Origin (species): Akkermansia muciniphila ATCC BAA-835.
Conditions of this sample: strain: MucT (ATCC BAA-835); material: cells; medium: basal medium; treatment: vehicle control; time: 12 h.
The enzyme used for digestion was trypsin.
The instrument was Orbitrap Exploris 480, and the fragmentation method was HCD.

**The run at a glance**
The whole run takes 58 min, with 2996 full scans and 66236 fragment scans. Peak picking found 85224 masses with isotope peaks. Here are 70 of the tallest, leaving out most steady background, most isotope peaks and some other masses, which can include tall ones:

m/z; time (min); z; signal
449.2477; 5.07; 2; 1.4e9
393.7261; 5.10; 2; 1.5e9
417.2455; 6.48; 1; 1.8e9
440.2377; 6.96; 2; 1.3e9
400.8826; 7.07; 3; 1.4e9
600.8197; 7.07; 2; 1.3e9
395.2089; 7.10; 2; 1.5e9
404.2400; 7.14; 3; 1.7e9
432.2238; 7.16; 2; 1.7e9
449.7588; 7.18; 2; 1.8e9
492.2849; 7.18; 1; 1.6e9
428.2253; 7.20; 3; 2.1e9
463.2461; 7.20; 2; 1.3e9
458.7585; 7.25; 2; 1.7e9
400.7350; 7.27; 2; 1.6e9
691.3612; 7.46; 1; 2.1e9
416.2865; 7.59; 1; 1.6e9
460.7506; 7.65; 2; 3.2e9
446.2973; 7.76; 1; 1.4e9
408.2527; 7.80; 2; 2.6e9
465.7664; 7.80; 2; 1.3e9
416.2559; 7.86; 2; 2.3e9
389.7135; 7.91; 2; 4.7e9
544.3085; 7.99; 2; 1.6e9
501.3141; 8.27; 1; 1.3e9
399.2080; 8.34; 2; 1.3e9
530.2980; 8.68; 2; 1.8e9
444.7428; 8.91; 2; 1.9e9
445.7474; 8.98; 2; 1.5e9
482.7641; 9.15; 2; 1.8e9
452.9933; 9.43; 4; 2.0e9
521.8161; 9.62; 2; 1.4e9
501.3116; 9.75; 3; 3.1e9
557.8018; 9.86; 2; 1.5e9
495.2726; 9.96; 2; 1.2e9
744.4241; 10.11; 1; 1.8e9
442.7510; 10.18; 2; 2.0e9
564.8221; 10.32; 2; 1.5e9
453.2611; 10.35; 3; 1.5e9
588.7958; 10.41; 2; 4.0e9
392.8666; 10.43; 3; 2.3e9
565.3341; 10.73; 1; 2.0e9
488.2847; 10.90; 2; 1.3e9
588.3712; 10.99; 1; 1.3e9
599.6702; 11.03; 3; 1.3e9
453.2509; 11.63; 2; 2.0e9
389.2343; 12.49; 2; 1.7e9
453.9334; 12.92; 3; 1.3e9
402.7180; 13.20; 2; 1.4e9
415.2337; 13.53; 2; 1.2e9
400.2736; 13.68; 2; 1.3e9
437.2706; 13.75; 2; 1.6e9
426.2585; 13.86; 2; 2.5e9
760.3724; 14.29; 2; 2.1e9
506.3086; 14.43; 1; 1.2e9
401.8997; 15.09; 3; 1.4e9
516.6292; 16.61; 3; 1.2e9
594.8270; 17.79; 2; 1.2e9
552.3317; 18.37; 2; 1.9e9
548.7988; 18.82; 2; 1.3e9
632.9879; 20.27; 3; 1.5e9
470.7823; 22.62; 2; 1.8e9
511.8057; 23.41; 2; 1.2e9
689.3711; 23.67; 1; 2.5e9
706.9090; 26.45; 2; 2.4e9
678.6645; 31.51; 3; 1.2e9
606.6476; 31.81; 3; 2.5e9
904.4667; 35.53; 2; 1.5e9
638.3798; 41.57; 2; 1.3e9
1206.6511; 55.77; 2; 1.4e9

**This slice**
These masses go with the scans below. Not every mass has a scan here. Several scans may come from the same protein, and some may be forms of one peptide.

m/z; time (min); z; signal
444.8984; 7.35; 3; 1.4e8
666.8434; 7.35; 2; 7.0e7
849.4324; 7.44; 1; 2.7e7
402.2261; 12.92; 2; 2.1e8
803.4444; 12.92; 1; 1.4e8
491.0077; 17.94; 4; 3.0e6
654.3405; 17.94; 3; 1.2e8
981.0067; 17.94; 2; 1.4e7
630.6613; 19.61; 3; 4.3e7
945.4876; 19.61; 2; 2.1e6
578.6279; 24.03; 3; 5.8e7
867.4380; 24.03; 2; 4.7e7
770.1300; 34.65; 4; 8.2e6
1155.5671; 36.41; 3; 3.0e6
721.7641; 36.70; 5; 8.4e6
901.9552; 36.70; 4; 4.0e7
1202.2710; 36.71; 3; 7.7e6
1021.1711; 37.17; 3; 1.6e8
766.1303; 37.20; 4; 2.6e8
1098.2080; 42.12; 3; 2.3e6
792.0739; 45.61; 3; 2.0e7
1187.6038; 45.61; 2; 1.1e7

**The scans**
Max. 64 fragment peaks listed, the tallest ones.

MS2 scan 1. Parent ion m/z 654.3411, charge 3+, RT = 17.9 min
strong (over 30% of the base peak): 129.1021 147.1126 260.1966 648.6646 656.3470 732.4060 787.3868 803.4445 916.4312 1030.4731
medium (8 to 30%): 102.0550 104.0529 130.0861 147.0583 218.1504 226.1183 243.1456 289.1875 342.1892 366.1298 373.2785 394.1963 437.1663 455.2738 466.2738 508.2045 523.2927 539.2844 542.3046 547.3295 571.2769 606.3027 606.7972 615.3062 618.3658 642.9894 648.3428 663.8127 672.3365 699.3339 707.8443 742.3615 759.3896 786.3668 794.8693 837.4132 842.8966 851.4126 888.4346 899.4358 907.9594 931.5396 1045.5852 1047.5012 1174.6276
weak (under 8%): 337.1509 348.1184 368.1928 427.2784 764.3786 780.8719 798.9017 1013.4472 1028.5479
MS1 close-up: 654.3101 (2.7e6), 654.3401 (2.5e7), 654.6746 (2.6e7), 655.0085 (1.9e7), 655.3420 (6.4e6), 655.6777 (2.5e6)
Sequence: RGQISNMENKANAC[+71.0371]ILK
Certainty: fairly high
Assignments:
102.0550 → imm. E
104.0529 → imm. M
129.1021 → y1-18
130.0861 → y1-17
147.1126 → y1
243.1456 → int. NK
260.1966 → y2
342.1892 → b3
373.2785 → y3
394.1963 → b7^2
427.2784 → a4
455.2738 → b4
466.2738 → y8^2
523.2927 → y9^2
542.3046 → b5
547.3295 → y4
571.2769 → b10-17^2
606.3027 → b11-18^2
606.7972 → b11-17^2
615.3062 → b11^2
618.3658 → y5
648.3428 → prec-18^3
648.6646 → prec-17^3
656.3470 → b6
663.8127 → b12-17^2
699.3339 → b13-17^2
707.8443 → b13^2
732.4060 → y6
759.3896 → a7
787.3868 → b7
794.8693 → b14^2
803.4445 → y7
842.8966 → b15-17^2
851.4126 → b15^2
888.4346 → a8
899.4358 → b16-17^2
907.9594 → b16^2
916.4312 → b8
931.5396 → y8
1013.4472 → b9-17
1028.5479 → y9-17
1030.4731 → b9
1045.5852 → y9
1174.6276 → y10

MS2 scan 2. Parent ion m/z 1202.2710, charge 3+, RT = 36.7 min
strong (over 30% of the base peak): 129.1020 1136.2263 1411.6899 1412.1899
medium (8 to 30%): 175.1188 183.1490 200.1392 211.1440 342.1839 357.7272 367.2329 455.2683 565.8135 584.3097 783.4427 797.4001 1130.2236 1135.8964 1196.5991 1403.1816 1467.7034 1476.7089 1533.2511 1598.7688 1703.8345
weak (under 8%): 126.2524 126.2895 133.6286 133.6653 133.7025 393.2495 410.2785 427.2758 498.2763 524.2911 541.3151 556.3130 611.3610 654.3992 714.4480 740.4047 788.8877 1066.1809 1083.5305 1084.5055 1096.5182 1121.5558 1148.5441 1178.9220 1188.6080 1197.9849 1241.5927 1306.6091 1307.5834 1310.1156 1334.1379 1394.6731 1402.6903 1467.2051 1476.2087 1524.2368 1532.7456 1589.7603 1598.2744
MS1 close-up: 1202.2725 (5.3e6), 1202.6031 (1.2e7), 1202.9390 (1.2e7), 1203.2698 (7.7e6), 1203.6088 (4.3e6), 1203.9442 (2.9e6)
Sequence: AKPIMLEPIMSVEASTPTDYQGDIMGDLNRRR
Certainty: fairly high
Assignments:
175.1188 → y1
200.1392 → b2
342.1839 → int. PIM
357.7272 → y5^2
393.2495 → b4-17
410.2785 → b4
455.2683 → int. PIML
524.2911 → b5-17
541.3151 → b5
565.8135 → y9^2
584.3097 → int. PIMLE
654.3992 → b6
714.4480 → y5
783.4427 → b7
788.8877 → y13-17^2
797.4001 → y13^2
1083.5305 → y19^2
1135.8964 → y30^3
1196.5991 → prec-17^3
1306.6091 → y23^2
1402.6903 → y25-18^2
1403.1816 → y25-17^2
1411.6899 → y25^2
1412.1899 → y25^2 13C
1467.2051 → y26-18^2
1467.7034 → y26-17^2
1476.2087 → y26^2
1524.2368 → y27-17^2
1532.7456 → y27^2
1533.2511 → y27^2 13C
1589.7603 → y28-17^2
1598.2744 → y28^2
1598.7688 → y28^2 13C

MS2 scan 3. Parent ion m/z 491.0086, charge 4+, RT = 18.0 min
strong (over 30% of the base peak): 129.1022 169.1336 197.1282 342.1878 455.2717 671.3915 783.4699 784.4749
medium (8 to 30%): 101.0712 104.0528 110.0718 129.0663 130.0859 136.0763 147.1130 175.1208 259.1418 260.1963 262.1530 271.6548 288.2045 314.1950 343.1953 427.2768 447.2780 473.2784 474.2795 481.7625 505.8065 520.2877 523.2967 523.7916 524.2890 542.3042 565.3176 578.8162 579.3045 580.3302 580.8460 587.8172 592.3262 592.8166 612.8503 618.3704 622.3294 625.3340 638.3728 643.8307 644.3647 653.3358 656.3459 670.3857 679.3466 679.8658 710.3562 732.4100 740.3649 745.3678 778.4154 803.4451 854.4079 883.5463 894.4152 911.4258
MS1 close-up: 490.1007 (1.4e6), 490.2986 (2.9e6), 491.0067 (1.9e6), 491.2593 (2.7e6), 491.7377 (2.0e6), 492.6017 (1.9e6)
Same neutral mass as scan 1, at another charge and at about the same time. Recurring here: scan 1's b5, b6, y1, y2, y5, y6, y7 and y9^2.
Sequence: RGQISNMENKANAC[+71.0371]ILK
Certainty: medium
Assignments:
101.0712 → imm. Q
104.0528 → imm. M
129.1022 → y1-18
130.0859 → y1-17
147.1130 → y1
260.1963 → y2
271.6548 → b5^2
314.1950 → a3
342.1878 → b3
427.2768 → a4
455.2717 → b4
523.2967 → y9^2
524.2890 → b5-18
542.3042 → b5
578.8162 → y10-18^2
579.3045 → y10-17^2
587.8172 → y10^2
618.3704 → y5
653.3358 → y11^2
656.3459 → b6
710.3562 → y12^2
732.4100 → y6
745.3678 → y13-17^2
803.4451 → y7

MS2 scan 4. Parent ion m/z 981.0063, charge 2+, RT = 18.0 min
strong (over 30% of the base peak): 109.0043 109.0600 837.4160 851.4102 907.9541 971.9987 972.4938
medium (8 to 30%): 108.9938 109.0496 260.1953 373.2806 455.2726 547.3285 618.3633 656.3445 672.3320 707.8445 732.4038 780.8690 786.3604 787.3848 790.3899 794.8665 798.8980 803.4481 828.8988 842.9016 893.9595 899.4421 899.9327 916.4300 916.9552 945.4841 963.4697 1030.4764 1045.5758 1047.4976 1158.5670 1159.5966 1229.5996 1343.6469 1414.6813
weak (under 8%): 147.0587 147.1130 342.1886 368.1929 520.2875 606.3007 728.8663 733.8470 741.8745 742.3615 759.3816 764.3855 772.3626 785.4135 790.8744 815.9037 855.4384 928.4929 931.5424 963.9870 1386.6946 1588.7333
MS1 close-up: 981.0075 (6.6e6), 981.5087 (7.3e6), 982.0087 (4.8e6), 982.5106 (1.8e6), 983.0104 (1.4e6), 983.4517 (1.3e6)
Same neutral mass as scan 1, at another charge and at about the same time. Shared peaks include that scan's y2, y3, y4, y5, y6, y7, y8 and y9.
Sequence: RGQISNMENKANAC[+71.0371]ILK
Certainty: fairly high
Assignments:
147.1130 → y1
260.1953 → y2
342.1886 → b3
373.2806 → y3
455.2726 → b4
547.3285 → y4
606.3007 → b11-18^2
618.3633 → y5
656.3445 → b6
672.3320 → b12^2
707.8445 → b13^2
732.4038 → y6
786.3604 → b14-17^2
787.3848 → b7
794.8665 → b14^2
803.4481 → y7
842.9016 → b15-17^2
851.4102 → b15^2
893.9595 → y16-18^2
899.4421 → b16-17^2
907.9541 → b16^2
916.4300 → b8
931.5424 → y8
971.9987 → prec-18^2
972.4938 → prec-17^2
1030.4764 → b9
1045.5758 → y9
1158.5670 → b10
1229.5996 → b11
1343.6469 → b12
1386.6946 → a13
1414.6813 → b13
1588.7333 → b14

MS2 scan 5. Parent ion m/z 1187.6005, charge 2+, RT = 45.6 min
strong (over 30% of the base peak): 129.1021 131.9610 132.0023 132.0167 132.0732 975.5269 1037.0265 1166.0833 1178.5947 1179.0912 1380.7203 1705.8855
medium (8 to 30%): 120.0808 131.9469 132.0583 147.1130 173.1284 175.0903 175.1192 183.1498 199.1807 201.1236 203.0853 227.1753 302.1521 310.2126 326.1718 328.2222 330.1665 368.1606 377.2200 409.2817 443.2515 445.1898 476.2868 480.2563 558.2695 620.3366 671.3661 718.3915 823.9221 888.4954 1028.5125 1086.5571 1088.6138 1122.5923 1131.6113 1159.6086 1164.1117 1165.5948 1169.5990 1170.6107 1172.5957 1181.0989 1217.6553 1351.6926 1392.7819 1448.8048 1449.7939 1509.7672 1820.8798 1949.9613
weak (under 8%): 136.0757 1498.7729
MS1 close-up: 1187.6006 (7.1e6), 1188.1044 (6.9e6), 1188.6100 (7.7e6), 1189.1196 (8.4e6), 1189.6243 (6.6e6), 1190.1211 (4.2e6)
Sequence: AMVPLSEMFGYSTAIRTLSSGR
Certainty: fairly high
Assignments:
120.0808 → imm. F
136.0757 → imm. Y
175.0903 → a2
175.1192 → y1
203.0853 → b2
302.1521 → b3
310.2126 → int. VPL
330.1665 → int. LSE
368.1606 → int. FGY
620.3366 → y6
823.9221 → y15^2
1028.5125 → b19^2
1037.0265 → y19^2
1086.5571 → y20^2
1131.6113 → y11-17
1178.5947 → prec-18^2
1179.0912 → prec-17^2
1351.6926 → y13-17
1498.7729 → y14-17

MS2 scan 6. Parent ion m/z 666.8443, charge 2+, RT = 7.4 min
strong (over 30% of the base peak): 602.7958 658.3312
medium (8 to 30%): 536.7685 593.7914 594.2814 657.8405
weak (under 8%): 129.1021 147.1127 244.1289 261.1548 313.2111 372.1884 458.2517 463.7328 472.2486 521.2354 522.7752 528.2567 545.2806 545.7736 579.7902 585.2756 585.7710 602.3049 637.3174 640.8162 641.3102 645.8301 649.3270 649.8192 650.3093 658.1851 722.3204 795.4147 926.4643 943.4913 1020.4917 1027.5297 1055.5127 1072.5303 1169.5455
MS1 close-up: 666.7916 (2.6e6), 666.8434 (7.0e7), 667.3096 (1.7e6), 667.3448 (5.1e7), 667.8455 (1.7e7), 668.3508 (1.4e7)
Sequence: RRGQISNMENK
Certainty: high
Assignments:
129.1021 → y1-18
147.1127 → y1
244.1289 → y2-17
261.1548 → y2
313.2111 → b2
372.1884 → y3-18
463.7328 → b8-17^2
472.2486 → b8^2
521.2354 → y4
528.2567 → b9-17^2
536.7685 → b9^2
579.7902 → y10-18^2
585.2756 → b10-17^2
593.7914 → b10^2
657.8405 → prec-18^2
658.3312 → prec-17^2
722.3204 → y6
795.4147 → b7-17
926.4643 → b8-17
943.4913 → b8
1020.4917 → y9
1055.5127 → b9-17
1072.5303 → b9
1169.5455 → b10-17

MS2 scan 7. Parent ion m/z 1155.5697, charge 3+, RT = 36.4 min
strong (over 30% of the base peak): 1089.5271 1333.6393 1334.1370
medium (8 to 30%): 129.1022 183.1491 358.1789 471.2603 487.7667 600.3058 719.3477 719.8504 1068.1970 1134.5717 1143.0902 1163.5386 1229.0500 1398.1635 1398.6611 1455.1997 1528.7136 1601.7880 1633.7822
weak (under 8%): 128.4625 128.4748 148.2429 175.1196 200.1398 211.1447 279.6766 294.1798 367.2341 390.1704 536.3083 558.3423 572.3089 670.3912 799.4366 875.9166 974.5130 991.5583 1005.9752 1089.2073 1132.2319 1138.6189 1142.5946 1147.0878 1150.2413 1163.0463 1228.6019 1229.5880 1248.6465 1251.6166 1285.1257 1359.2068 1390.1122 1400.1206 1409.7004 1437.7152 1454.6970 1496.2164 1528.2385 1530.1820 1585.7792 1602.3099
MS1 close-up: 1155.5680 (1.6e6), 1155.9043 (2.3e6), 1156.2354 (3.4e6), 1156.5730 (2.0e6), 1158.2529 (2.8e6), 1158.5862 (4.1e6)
Relative to scan 2, the neutral mass is about 140.10 Da lighter. The peaks in common include scan 2's b2 and y1. Moved by the same mass, divided by the ion's charge: that scan's y28^2 to 1528.2385 (y27^2 here).
Sequence: AKPIM[+15.9949]LEPIMSVEASTPTDYQGDIMGDLNRR
Certainty: fairly high
Assignments:
175.1196 → y1
200.1398 → b2
279.6766 → y4^2
358.1789 → int. PIM[+15.9949]
390.1704 → int. M[+15.9949]LE
487.7667 → y8^2
558.3423 → y4
600.3058 → int. PIM[+15.9949]LE
670.3912 → b6
719.3477 → y12^2
719.8504 → y12^2 13C
799.4366 → b7
875.9166 → y15^2
974.5130 → y8
991.5583 → b9-18
1005.9752 → b19-17^2
1089.5271 → y9
1163.0463 → y21^2
1163.5386 → y21^2 13C
1285.1257 → y23^2
1333.6393 → y24^2
1334.1370 → y24^2 13C
1398.1635 → y25^2
1398.6611 → y25^2 13C
1437.7152 → y12
1454.6970 → y26^2
1455.1997 → y26^2 13C
1496.2164 → y27-64^2
1528.2385 → y27^2

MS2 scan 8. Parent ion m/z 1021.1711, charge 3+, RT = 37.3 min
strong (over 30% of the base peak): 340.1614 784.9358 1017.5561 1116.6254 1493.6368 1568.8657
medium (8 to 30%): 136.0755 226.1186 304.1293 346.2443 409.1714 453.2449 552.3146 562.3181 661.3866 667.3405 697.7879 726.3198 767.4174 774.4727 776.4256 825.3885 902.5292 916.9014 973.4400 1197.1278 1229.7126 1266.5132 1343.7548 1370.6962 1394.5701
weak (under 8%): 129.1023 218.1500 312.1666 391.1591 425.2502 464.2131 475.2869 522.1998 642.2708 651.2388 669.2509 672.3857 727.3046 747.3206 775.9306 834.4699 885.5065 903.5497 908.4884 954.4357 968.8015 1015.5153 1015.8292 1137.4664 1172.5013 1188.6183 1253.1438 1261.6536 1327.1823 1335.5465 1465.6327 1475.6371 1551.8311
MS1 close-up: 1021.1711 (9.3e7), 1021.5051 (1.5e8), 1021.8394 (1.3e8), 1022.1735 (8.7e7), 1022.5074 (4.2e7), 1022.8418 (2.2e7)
Sequence: ASYSMEPSHFEQVPQNLVDQIVSEKAK
Certainty: high
Assignments:
129.1023 → y1-18
136.0755 → imm. Y
218.1500 → y2
226.1186 → int. PQ
304.1293 → b3-18
340.1614 → int. PQN
346.2443 → y3
391.1591 → b4-18
409.1714 → b4
453.2449 → int. QVPQ
475.2869 → y4
522.1998 → b5-18
552.3146 → int. PQNLV
562.3181 → y5
651.2388 → b6-18
661.3866 → y6
667.3405 → int. PQNLVD
669.2509 → b6
672.3857 → y12^2
697.7879 → b12^2
726.3198 → int. PSHFEQ
747.3206 → b13^2
774.4727 → y7
775.9306 → y14-18^2
776.4256 → y14-17^2
784.9358 → y14^2
834.4699 → y15^2
885.5065 → y8-17
902.5292 → y8
916.9014 → b16^2
973.4400 → b17^2
1017.5561 → y9
1116.6254 → y10
1137.4664 → b10
1188.6183 → y21-17^2
1197.1278 → y21^2
1229.7126 → y11
1253.1438 → y22-17^2
1261.6536 → y22^2
1266.5132 → b11
1343.7548 → y12
1370.6962 → y24^2
1394.5701 → b12
1465.6327 → a13
1475.6371 → b13-18
1493.6368 → b13
1551.8311 → y14-17
1568.8657 → y14

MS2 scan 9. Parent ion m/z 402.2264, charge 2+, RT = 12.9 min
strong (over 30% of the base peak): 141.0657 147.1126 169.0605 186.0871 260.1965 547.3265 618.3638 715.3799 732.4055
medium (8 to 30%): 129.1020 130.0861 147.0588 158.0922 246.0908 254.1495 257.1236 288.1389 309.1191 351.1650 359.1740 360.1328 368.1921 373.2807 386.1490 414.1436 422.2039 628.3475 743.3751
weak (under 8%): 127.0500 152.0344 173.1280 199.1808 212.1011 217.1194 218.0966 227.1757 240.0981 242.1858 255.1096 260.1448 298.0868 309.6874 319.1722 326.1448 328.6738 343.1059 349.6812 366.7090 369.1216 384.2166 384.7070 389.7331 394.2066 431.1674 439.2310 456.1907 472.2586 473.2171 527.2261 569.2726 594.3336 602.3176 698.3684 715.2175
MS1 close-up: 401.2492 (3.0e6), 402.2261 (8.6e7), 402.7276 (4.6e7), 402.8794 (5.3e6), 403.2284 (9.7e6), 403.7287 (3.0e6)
Against scan 4, the neutral mass is about 1157.56 Da lighter. Shared peaks include scan 4's y1, y2, y3, y4, y5 and y6. Moved by the same mass: that scan's b12 to 186.0871 (b2 here), b13 to 257.1236 (b3 here), b14 to 431.1674 (b4 here).
Sequence: ANAC[+71.0371]ILK
Certainty: fairly high
Assignments:
129.1020 → y1-18
130.0861 → y1-17
147.1126 → y1
158.0922 → a2
169.0605 → b2-17
186.0871 → b2
199.1808 → int. IL-28
218.0966 → int. AC[+71.0371]-28
227.1757 → int. IL
240.0981 → b3-17
242.1858 → y2-18
246.0908 → int. AC[+71.0371]
257.1236 → b3
260.1448 → int. C[+71.0371]I-28
260.1965 → y2
288.1389 → int. C[+71.0371]I
309.6874 → y5^2
359.1740 → int. AC[+71.0371]I
360.1328 → int. NAC[+71.0371]
366.7090 → y6^2
373.2807 → y3
414.1436 → b4-17
431.1674 → b4
472.2586 → int. AC[+71.0371]IL
473.2171 → int. NAC[+71.0371]I
527.2261 → b5-17
547.3265 → y4
618.3638 → y5
715.3799 → y6-17
732.4055 → y6

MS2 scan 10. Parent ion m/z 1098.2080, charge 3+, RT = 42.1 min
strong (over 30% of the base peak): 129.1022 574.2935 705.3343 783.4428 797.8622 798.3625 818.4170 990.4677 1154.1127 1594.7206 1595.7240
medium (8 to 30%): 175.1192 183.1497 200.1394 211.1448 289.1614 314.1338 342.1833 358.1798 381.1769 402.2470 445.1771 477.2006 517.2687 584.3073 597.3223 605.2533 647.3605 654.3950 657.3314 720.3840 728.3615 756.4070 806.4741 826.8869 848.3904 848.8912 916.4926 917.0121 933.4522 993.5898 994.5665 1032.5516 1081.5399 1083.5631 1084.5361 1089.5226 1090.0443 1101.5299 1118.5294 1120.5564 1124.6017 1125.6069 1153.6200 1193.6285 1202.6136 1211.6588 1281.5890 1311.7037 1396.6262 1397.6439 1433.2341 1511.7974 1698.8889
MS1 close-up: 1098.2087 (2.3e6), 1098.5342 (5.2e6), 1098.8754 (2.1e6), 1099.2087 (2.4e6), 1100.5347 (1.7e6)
Against scan 2, the neutral mass is about 312.19 Da lighter. Shared peaks include that scan's b2, b6, b7 and y1.
Sequence: AKPIMLEPIMSVEASTPTDYQGDIMGDLNR
Certainty: high
Assignments:
175.1192 → y1
183.1497 → int. PI-28
200.1394 → b2
211.1448 → int. PI
289.1614 → y2
314.1338 → int. PTD
342.1833 → int. PIM
402.2470 → y3
477.2006 → int. PTDY
517.2687 → y4
574.2935 → y5
584.3073 → int. PIMLE
597.3223 → b11-18^2
605.2533 → int. PTDYQ
647.3605 → b12-17^2
654.3950 → b6
657.3314 → int. PIMSVE
705.3343 → y6
720.3840 → b13^2
783.4428 → b7
797.8622 → y14^2
798.3625 → y14^2 13C
818.4170 → y7
848.3904 → y15^2
848.8912 → y15^2 13C
933.4522 → y8
990.4677 → y9
993.5898 → b9
1118.5294 → y10
1193.6285 → b11-18
1211.6588 → b11
1281.5890 → y11
1396.6262 → y12
1594.7206 → y14
1595.7240 → y14 13C
1698.8889 → b16

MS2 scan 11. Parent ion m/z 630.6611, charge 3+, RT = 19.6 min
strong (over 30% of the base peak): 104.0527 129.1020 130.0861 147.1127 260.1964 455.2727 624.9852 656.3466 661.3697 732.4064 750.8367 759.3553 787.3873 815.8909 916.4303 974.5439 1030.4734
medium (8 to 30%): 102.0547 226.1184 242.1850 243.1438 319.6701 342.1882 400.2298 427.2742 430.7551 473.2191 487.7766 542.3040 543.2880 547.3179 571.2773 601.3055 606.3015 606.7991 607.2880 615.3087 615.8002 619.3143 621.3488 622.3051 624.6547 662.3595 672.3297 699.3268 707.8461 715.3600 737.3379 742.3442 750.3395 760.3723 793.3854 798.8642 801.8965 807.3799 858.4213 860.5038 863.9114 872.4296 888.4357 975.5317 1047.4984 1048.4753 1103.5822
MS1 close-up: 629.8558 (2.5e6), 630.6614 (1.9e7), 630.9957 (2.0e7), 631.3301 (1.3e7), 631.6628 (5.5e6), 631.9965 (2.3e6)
Relative to scan 4, this peptide measures about 71.04 Da lighter. The peaks in common include scan 4's b6, b7, b8, b9, b12^2, b13^2, y1 and y2. Shifted by that mass, divided by the ion's charge: that scan's b14^2 to 759.3553, b15^2 to 815.8909, b16^2 to 872.4296, y6 to 661.3697, y7 to 732.4064.
Sequence: RGQISNMENKANACILK
Certainty: high
Assignments:
102.0547 → imm. E
104.0527 → imm. M
129.1020 → y1-18
130.0861 → y1-17
147.1127 → y1
242.1850 → y2-18
243.1438 → int. NK
260.1964 → y2
319.6701 → b6-18^2
342.1882 → b3
427.2742 → a4
430.7551 → y8^2
455.2727 → b4
487.7766 → y9^2
542.3040 → b5
543.2880 → y10-18^2
571.2773 → b10-17^2
606.3015 → b11-18^2
606.7991 → b11-18^2 13C
615.3087 → b11^2
624.6547 → prec-18^3
624.9852 → prec-17^3
656.3466 → b6
661.3697 → y6
672.3297 → b12^2
699.3268 → b13-17^2
707.8461 → b13^2
732.4064 → y7
750.3395 → b14-18^2
750.8367 → b14-17^2
759.3553 → b14^2
787.3873 → b7
807.3799 → b15-17^2
815.8909 → b15^2
860.5038 → y8
872.4296 → b16^2
888.4357 → a8
916.4303 → b8
974.5439 → y9
1030.4734 → b9
1103.5822 → y10

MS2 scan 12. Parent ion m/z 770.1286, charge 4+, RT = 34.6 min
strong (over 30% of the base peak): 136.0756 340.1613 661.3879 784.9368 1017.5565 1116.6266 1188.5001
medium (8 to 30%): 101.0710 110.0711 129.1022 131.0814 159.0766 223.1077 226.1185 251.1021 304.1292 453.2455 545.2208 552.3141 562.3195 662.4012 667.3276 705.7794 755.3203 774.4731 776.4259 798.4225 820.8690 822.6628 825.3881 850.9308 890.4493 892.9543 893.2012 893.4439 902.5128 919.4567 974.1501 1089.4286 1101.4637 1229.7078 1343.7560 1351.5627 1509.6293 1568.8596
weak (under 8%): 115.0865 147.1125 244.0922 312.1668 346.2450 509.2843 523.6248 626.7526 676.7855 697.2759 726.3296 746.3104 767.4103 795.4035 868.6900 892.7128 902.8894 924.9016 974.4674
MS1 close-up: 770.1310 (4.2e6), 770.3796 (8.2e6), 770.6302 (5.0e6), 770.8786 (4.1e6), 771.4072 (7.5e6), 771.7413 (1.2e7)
Against scan 8, this peptide measures about 15.99 Da heavier. Shared peaks include scan 8's y6, y7, y9, y10, y11, y12, y14 and y14^2. Moved by the same mass, divided by the ion's charge: scan 8's b12^2 to 705.7794, b13 to 1509.6293, b13^2 to 755.3203, b16^2 to 924.9016.
Sequence: ASYSM[+15.9949]EPSHFEQVPQNLVDQIVSEKAK
Certainty: high
Assignments:
101.0710 → imm. Q
110.0711 → imm. H
129.1022 → y1-18
131.0814 → a2
136.0756 → imm. Y
147.1125 → y1
159.0766 → b2
223.1077 → int. SY-28
226.1185 → int. PQ
244.0922 → int. DQ
251.1021 → int. SY
304.1292 → b3-18
340.1613 → int. PQN
346.2450 → y3
453.2455 → int. QVPQ
509.2843 → y9^2
523.6248 → y14^3
552.3141 → int. PQNLV
562.3195 → y5
661.3879 → y6
697.2759 → b12-17^2
705.7794 → b12^2
746.3104 → b13-18^2
755.3203 → b13^2
774.4731 → y7
776.4259 → y14-17^2
784.9368 → y14^2
798.4225 → y21^3
890.4493 → y23^3
919.4567 → y24^3
924.9016 → b16^2
1017.5565 → y9
1116.6266 → y10
1229.7078 → y11
1343.7560 → y12
1509.6293 → b13
1568.8596 → y14

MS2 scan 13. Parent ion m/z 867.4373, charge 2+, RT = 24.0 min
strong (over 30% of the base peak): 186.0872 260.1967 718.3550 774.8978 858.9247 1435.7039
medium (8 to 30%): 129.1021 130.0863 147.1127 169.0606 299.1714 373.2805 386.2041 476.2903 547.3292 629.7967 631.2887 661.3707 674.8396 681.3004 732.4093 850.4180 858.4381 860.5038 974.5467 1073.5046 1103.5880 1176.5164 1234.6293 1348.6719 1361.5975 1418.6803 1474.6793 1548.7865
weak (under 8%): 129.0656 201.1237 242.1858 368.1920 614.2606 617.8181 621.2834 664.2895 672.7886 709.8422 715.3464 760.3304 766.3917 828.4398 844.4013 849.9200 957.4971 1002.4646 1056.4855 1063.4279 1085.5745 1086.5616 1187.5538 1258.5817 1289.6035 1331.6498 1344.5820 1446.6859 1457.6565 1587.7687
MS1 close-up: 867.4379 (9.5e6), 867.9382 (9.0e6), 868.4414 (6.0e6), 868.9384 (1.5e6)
Relative to scan 11, the neutral mass is about 156.10 Da lighter. Shared peaks include scan 11's y1, y2, y6, y7, y8, y9 and y10. Moved by the same mass: scan 11's b3 to 186.0872 (b2 here), b4 to 299.1714 (b3 here), b5 to 386.2041 (b4 here), b7 to 631.2887 (b6 here), b8 to 760.3304 (b7 here).
Sequence: GQISNMENKANACILK
Certainty: high
Assignments:
129.1021 → y1-18
130.0863 → y1-17
147.1127 → y1
169.0606 → b2-17
186.0872 → b2
201.1237 → int. IS
242.1858 → y2-18
260.1967 → y2
299.1714 → b3
368.1920 → b4-18
373.2805 → y3
386.2041 → b4
476.2903 → y4
547.3292 → y5
614.2606 → b6-17
617.8181 → y11^2
621.2834 → b12-17^2
629.7967 → b12^2
631.2887 → b6
661.3707 → y6
672.7886 → b13-17^2
674.8396 → y12^2
681.3004 → b13^2
709.8422 → y13-17^2
718.3550 → y13^2
732.4093 → y7
760.3304 → b7
766.3917 → y14-17^2
774.8978 → y14^2
858.4381 → prec-18^2
858.9247 → prec-17^2
860.5038 → y8
974.5467 → y9
1002.4646 → b9
1056.4855 → b10-17
1073.5046 → b10
1085.5745 → y10-18
1086.5616 → y10-17
1103.5880 → y10
1187.5538 → b11
1234.6293 → y11
1258.5817 → b12
1331.6498 → y12-17
1348.6719 → y12
1361.5975 → b13
1418.6803 → y13-17
1435.7039 → y13
1446.6859 → a14
1457.6565 → b14-17
1474.6793 → b14
1548.7865 → y14
1587.7687 → b15

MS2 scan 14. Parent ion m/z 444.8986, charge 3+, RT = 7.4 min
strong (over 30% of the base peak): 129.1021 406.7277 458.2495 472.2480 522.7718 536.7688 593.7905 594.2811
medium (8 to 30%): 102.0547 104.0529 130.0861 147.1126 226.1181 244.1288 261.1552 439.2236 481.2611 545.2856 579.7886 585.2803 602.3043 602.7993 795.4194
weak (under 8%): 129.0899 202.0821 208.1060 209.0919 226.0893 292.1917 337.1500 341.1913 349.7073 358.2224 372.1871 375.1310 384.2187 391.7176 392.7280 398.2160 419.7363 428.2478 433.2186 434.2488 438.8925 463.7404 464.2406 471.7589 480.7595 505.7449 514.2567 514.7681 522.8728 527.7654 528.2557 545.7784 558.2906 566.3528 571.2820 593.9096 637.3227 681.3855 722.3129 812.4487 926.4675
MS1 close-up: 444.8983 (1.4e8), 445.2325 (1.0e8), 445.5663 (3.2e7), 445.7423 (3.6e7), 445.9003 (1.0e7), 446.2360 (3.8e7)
Same neutral mass as scan 6, in a different charge state and at about the same time. Shared peaks include that scan's b8^2, b9^2, b10^2, y1, y2 and y6.
Sequence: RRGQISNMENK
Certainty: high
Assignments:
102.0547 → imm. E
104.0529 → imm. M
129.1021 → y1-18
130.0861 → y1-17
147.1126 → y1
202.0821 → int. SN
244.1288 → y2-17
261.1552 → y2
341.1913 → b6-17^2
349.7073 → b6^2
372.1871 → y3-18
375.1310 → int. NME
398.2160 → b7-17^2
406.7277 → b7^2
438.8925 → prec-18^3
439.2236 → prec-17^3
472.2480 → b8^2
481.2611 → b4-17
527.7654 → b9-18^2
528.2557 → b9-17^2
536.7688 → b9^2
579.7886 → y10-18^2
585.2803 → b10-17^2
593.7905 → b10^2
681.3855 → b6-17
722.3129 → y6
795.4194 → b7-17
812.4487 → b7
926.4675 → b8-17

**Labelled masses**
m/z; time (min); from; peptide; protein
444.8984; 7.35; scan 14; RRGQISNMENK; fusA
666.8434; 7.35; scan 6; RRGQISNMENK; fusA
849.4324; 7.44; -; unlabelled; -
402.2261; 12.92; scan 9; ANAC[+71.0371]ILK; fusA
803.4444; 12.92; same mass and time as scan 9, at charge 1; ANAC[+71.0371]ILK; fusA
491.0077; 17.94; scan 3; RGQISNMENKANAC[+71.0371]ILK (uncertain); fusA, if the peptide is right
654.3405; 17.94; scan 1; RGQISNMENKANAC[+71.0371]ILK; fusA
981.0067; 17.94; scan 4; RGQISNMENKANAC[+71.0371]ILK; fusA
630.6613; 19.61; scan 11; RGQISNMENKANACILK; fusA
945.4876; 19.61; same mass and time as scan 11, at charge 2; RGQISNMENKANACILK; fusA
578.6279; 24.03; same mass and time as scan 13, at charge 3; GQISNMENKANACILK; fusA
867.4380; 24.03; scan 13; GQISNMENKANACILK; fusA
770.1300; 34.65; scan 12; ASYSM[+15.9949]EPSHFEQVPQNLVDQIVSEKAK; fusA
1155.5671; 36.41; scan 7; AKPIM[+15.9949]LEPIMSVEASTPTDYQGDIMGDLNRR; fusA
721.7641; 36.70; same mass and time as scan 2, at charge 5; AKPIMLEPIMSVEASTPTDYQGDIMGDLNRRR; fusA
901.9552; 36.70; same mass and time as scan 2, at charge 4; AKPIMLEPIMSVEASTPTDYQGDIMGDLNRRR; fusA
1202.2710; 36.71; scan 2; AKPIMLEPIMSVEASTPTDYQGDIMGDLNRRR; fusA
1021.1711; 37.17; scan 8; ASYSMEPSHFEQVPQNLVDQIVSEKAK; fusA
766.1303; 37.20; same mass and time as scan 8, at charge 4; ASYSMEPSHFEQVPQNLVDQIVSEKAK; fusA
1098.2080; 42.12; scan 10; AKPIMLEPIMSVEASTPTDYQGDIMGDLNR; fusA
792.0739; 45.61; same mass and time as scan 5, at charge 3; AMVPLSEMFGYSTAIRTLSSGR; fusA
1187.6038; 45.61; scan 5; AMVPLSEMFGYSTAIRTLSSGR; fusA

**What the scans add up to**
- Scans 1, 2, 4, 5, 6, 7, 8, 9, 10, 11, 12, 13 and 14: 9 peptides of Elongation factor G (fusA, B2UMU2). These scans cover residues 619-715 of its 715 residues. Scan 3 may belong here too.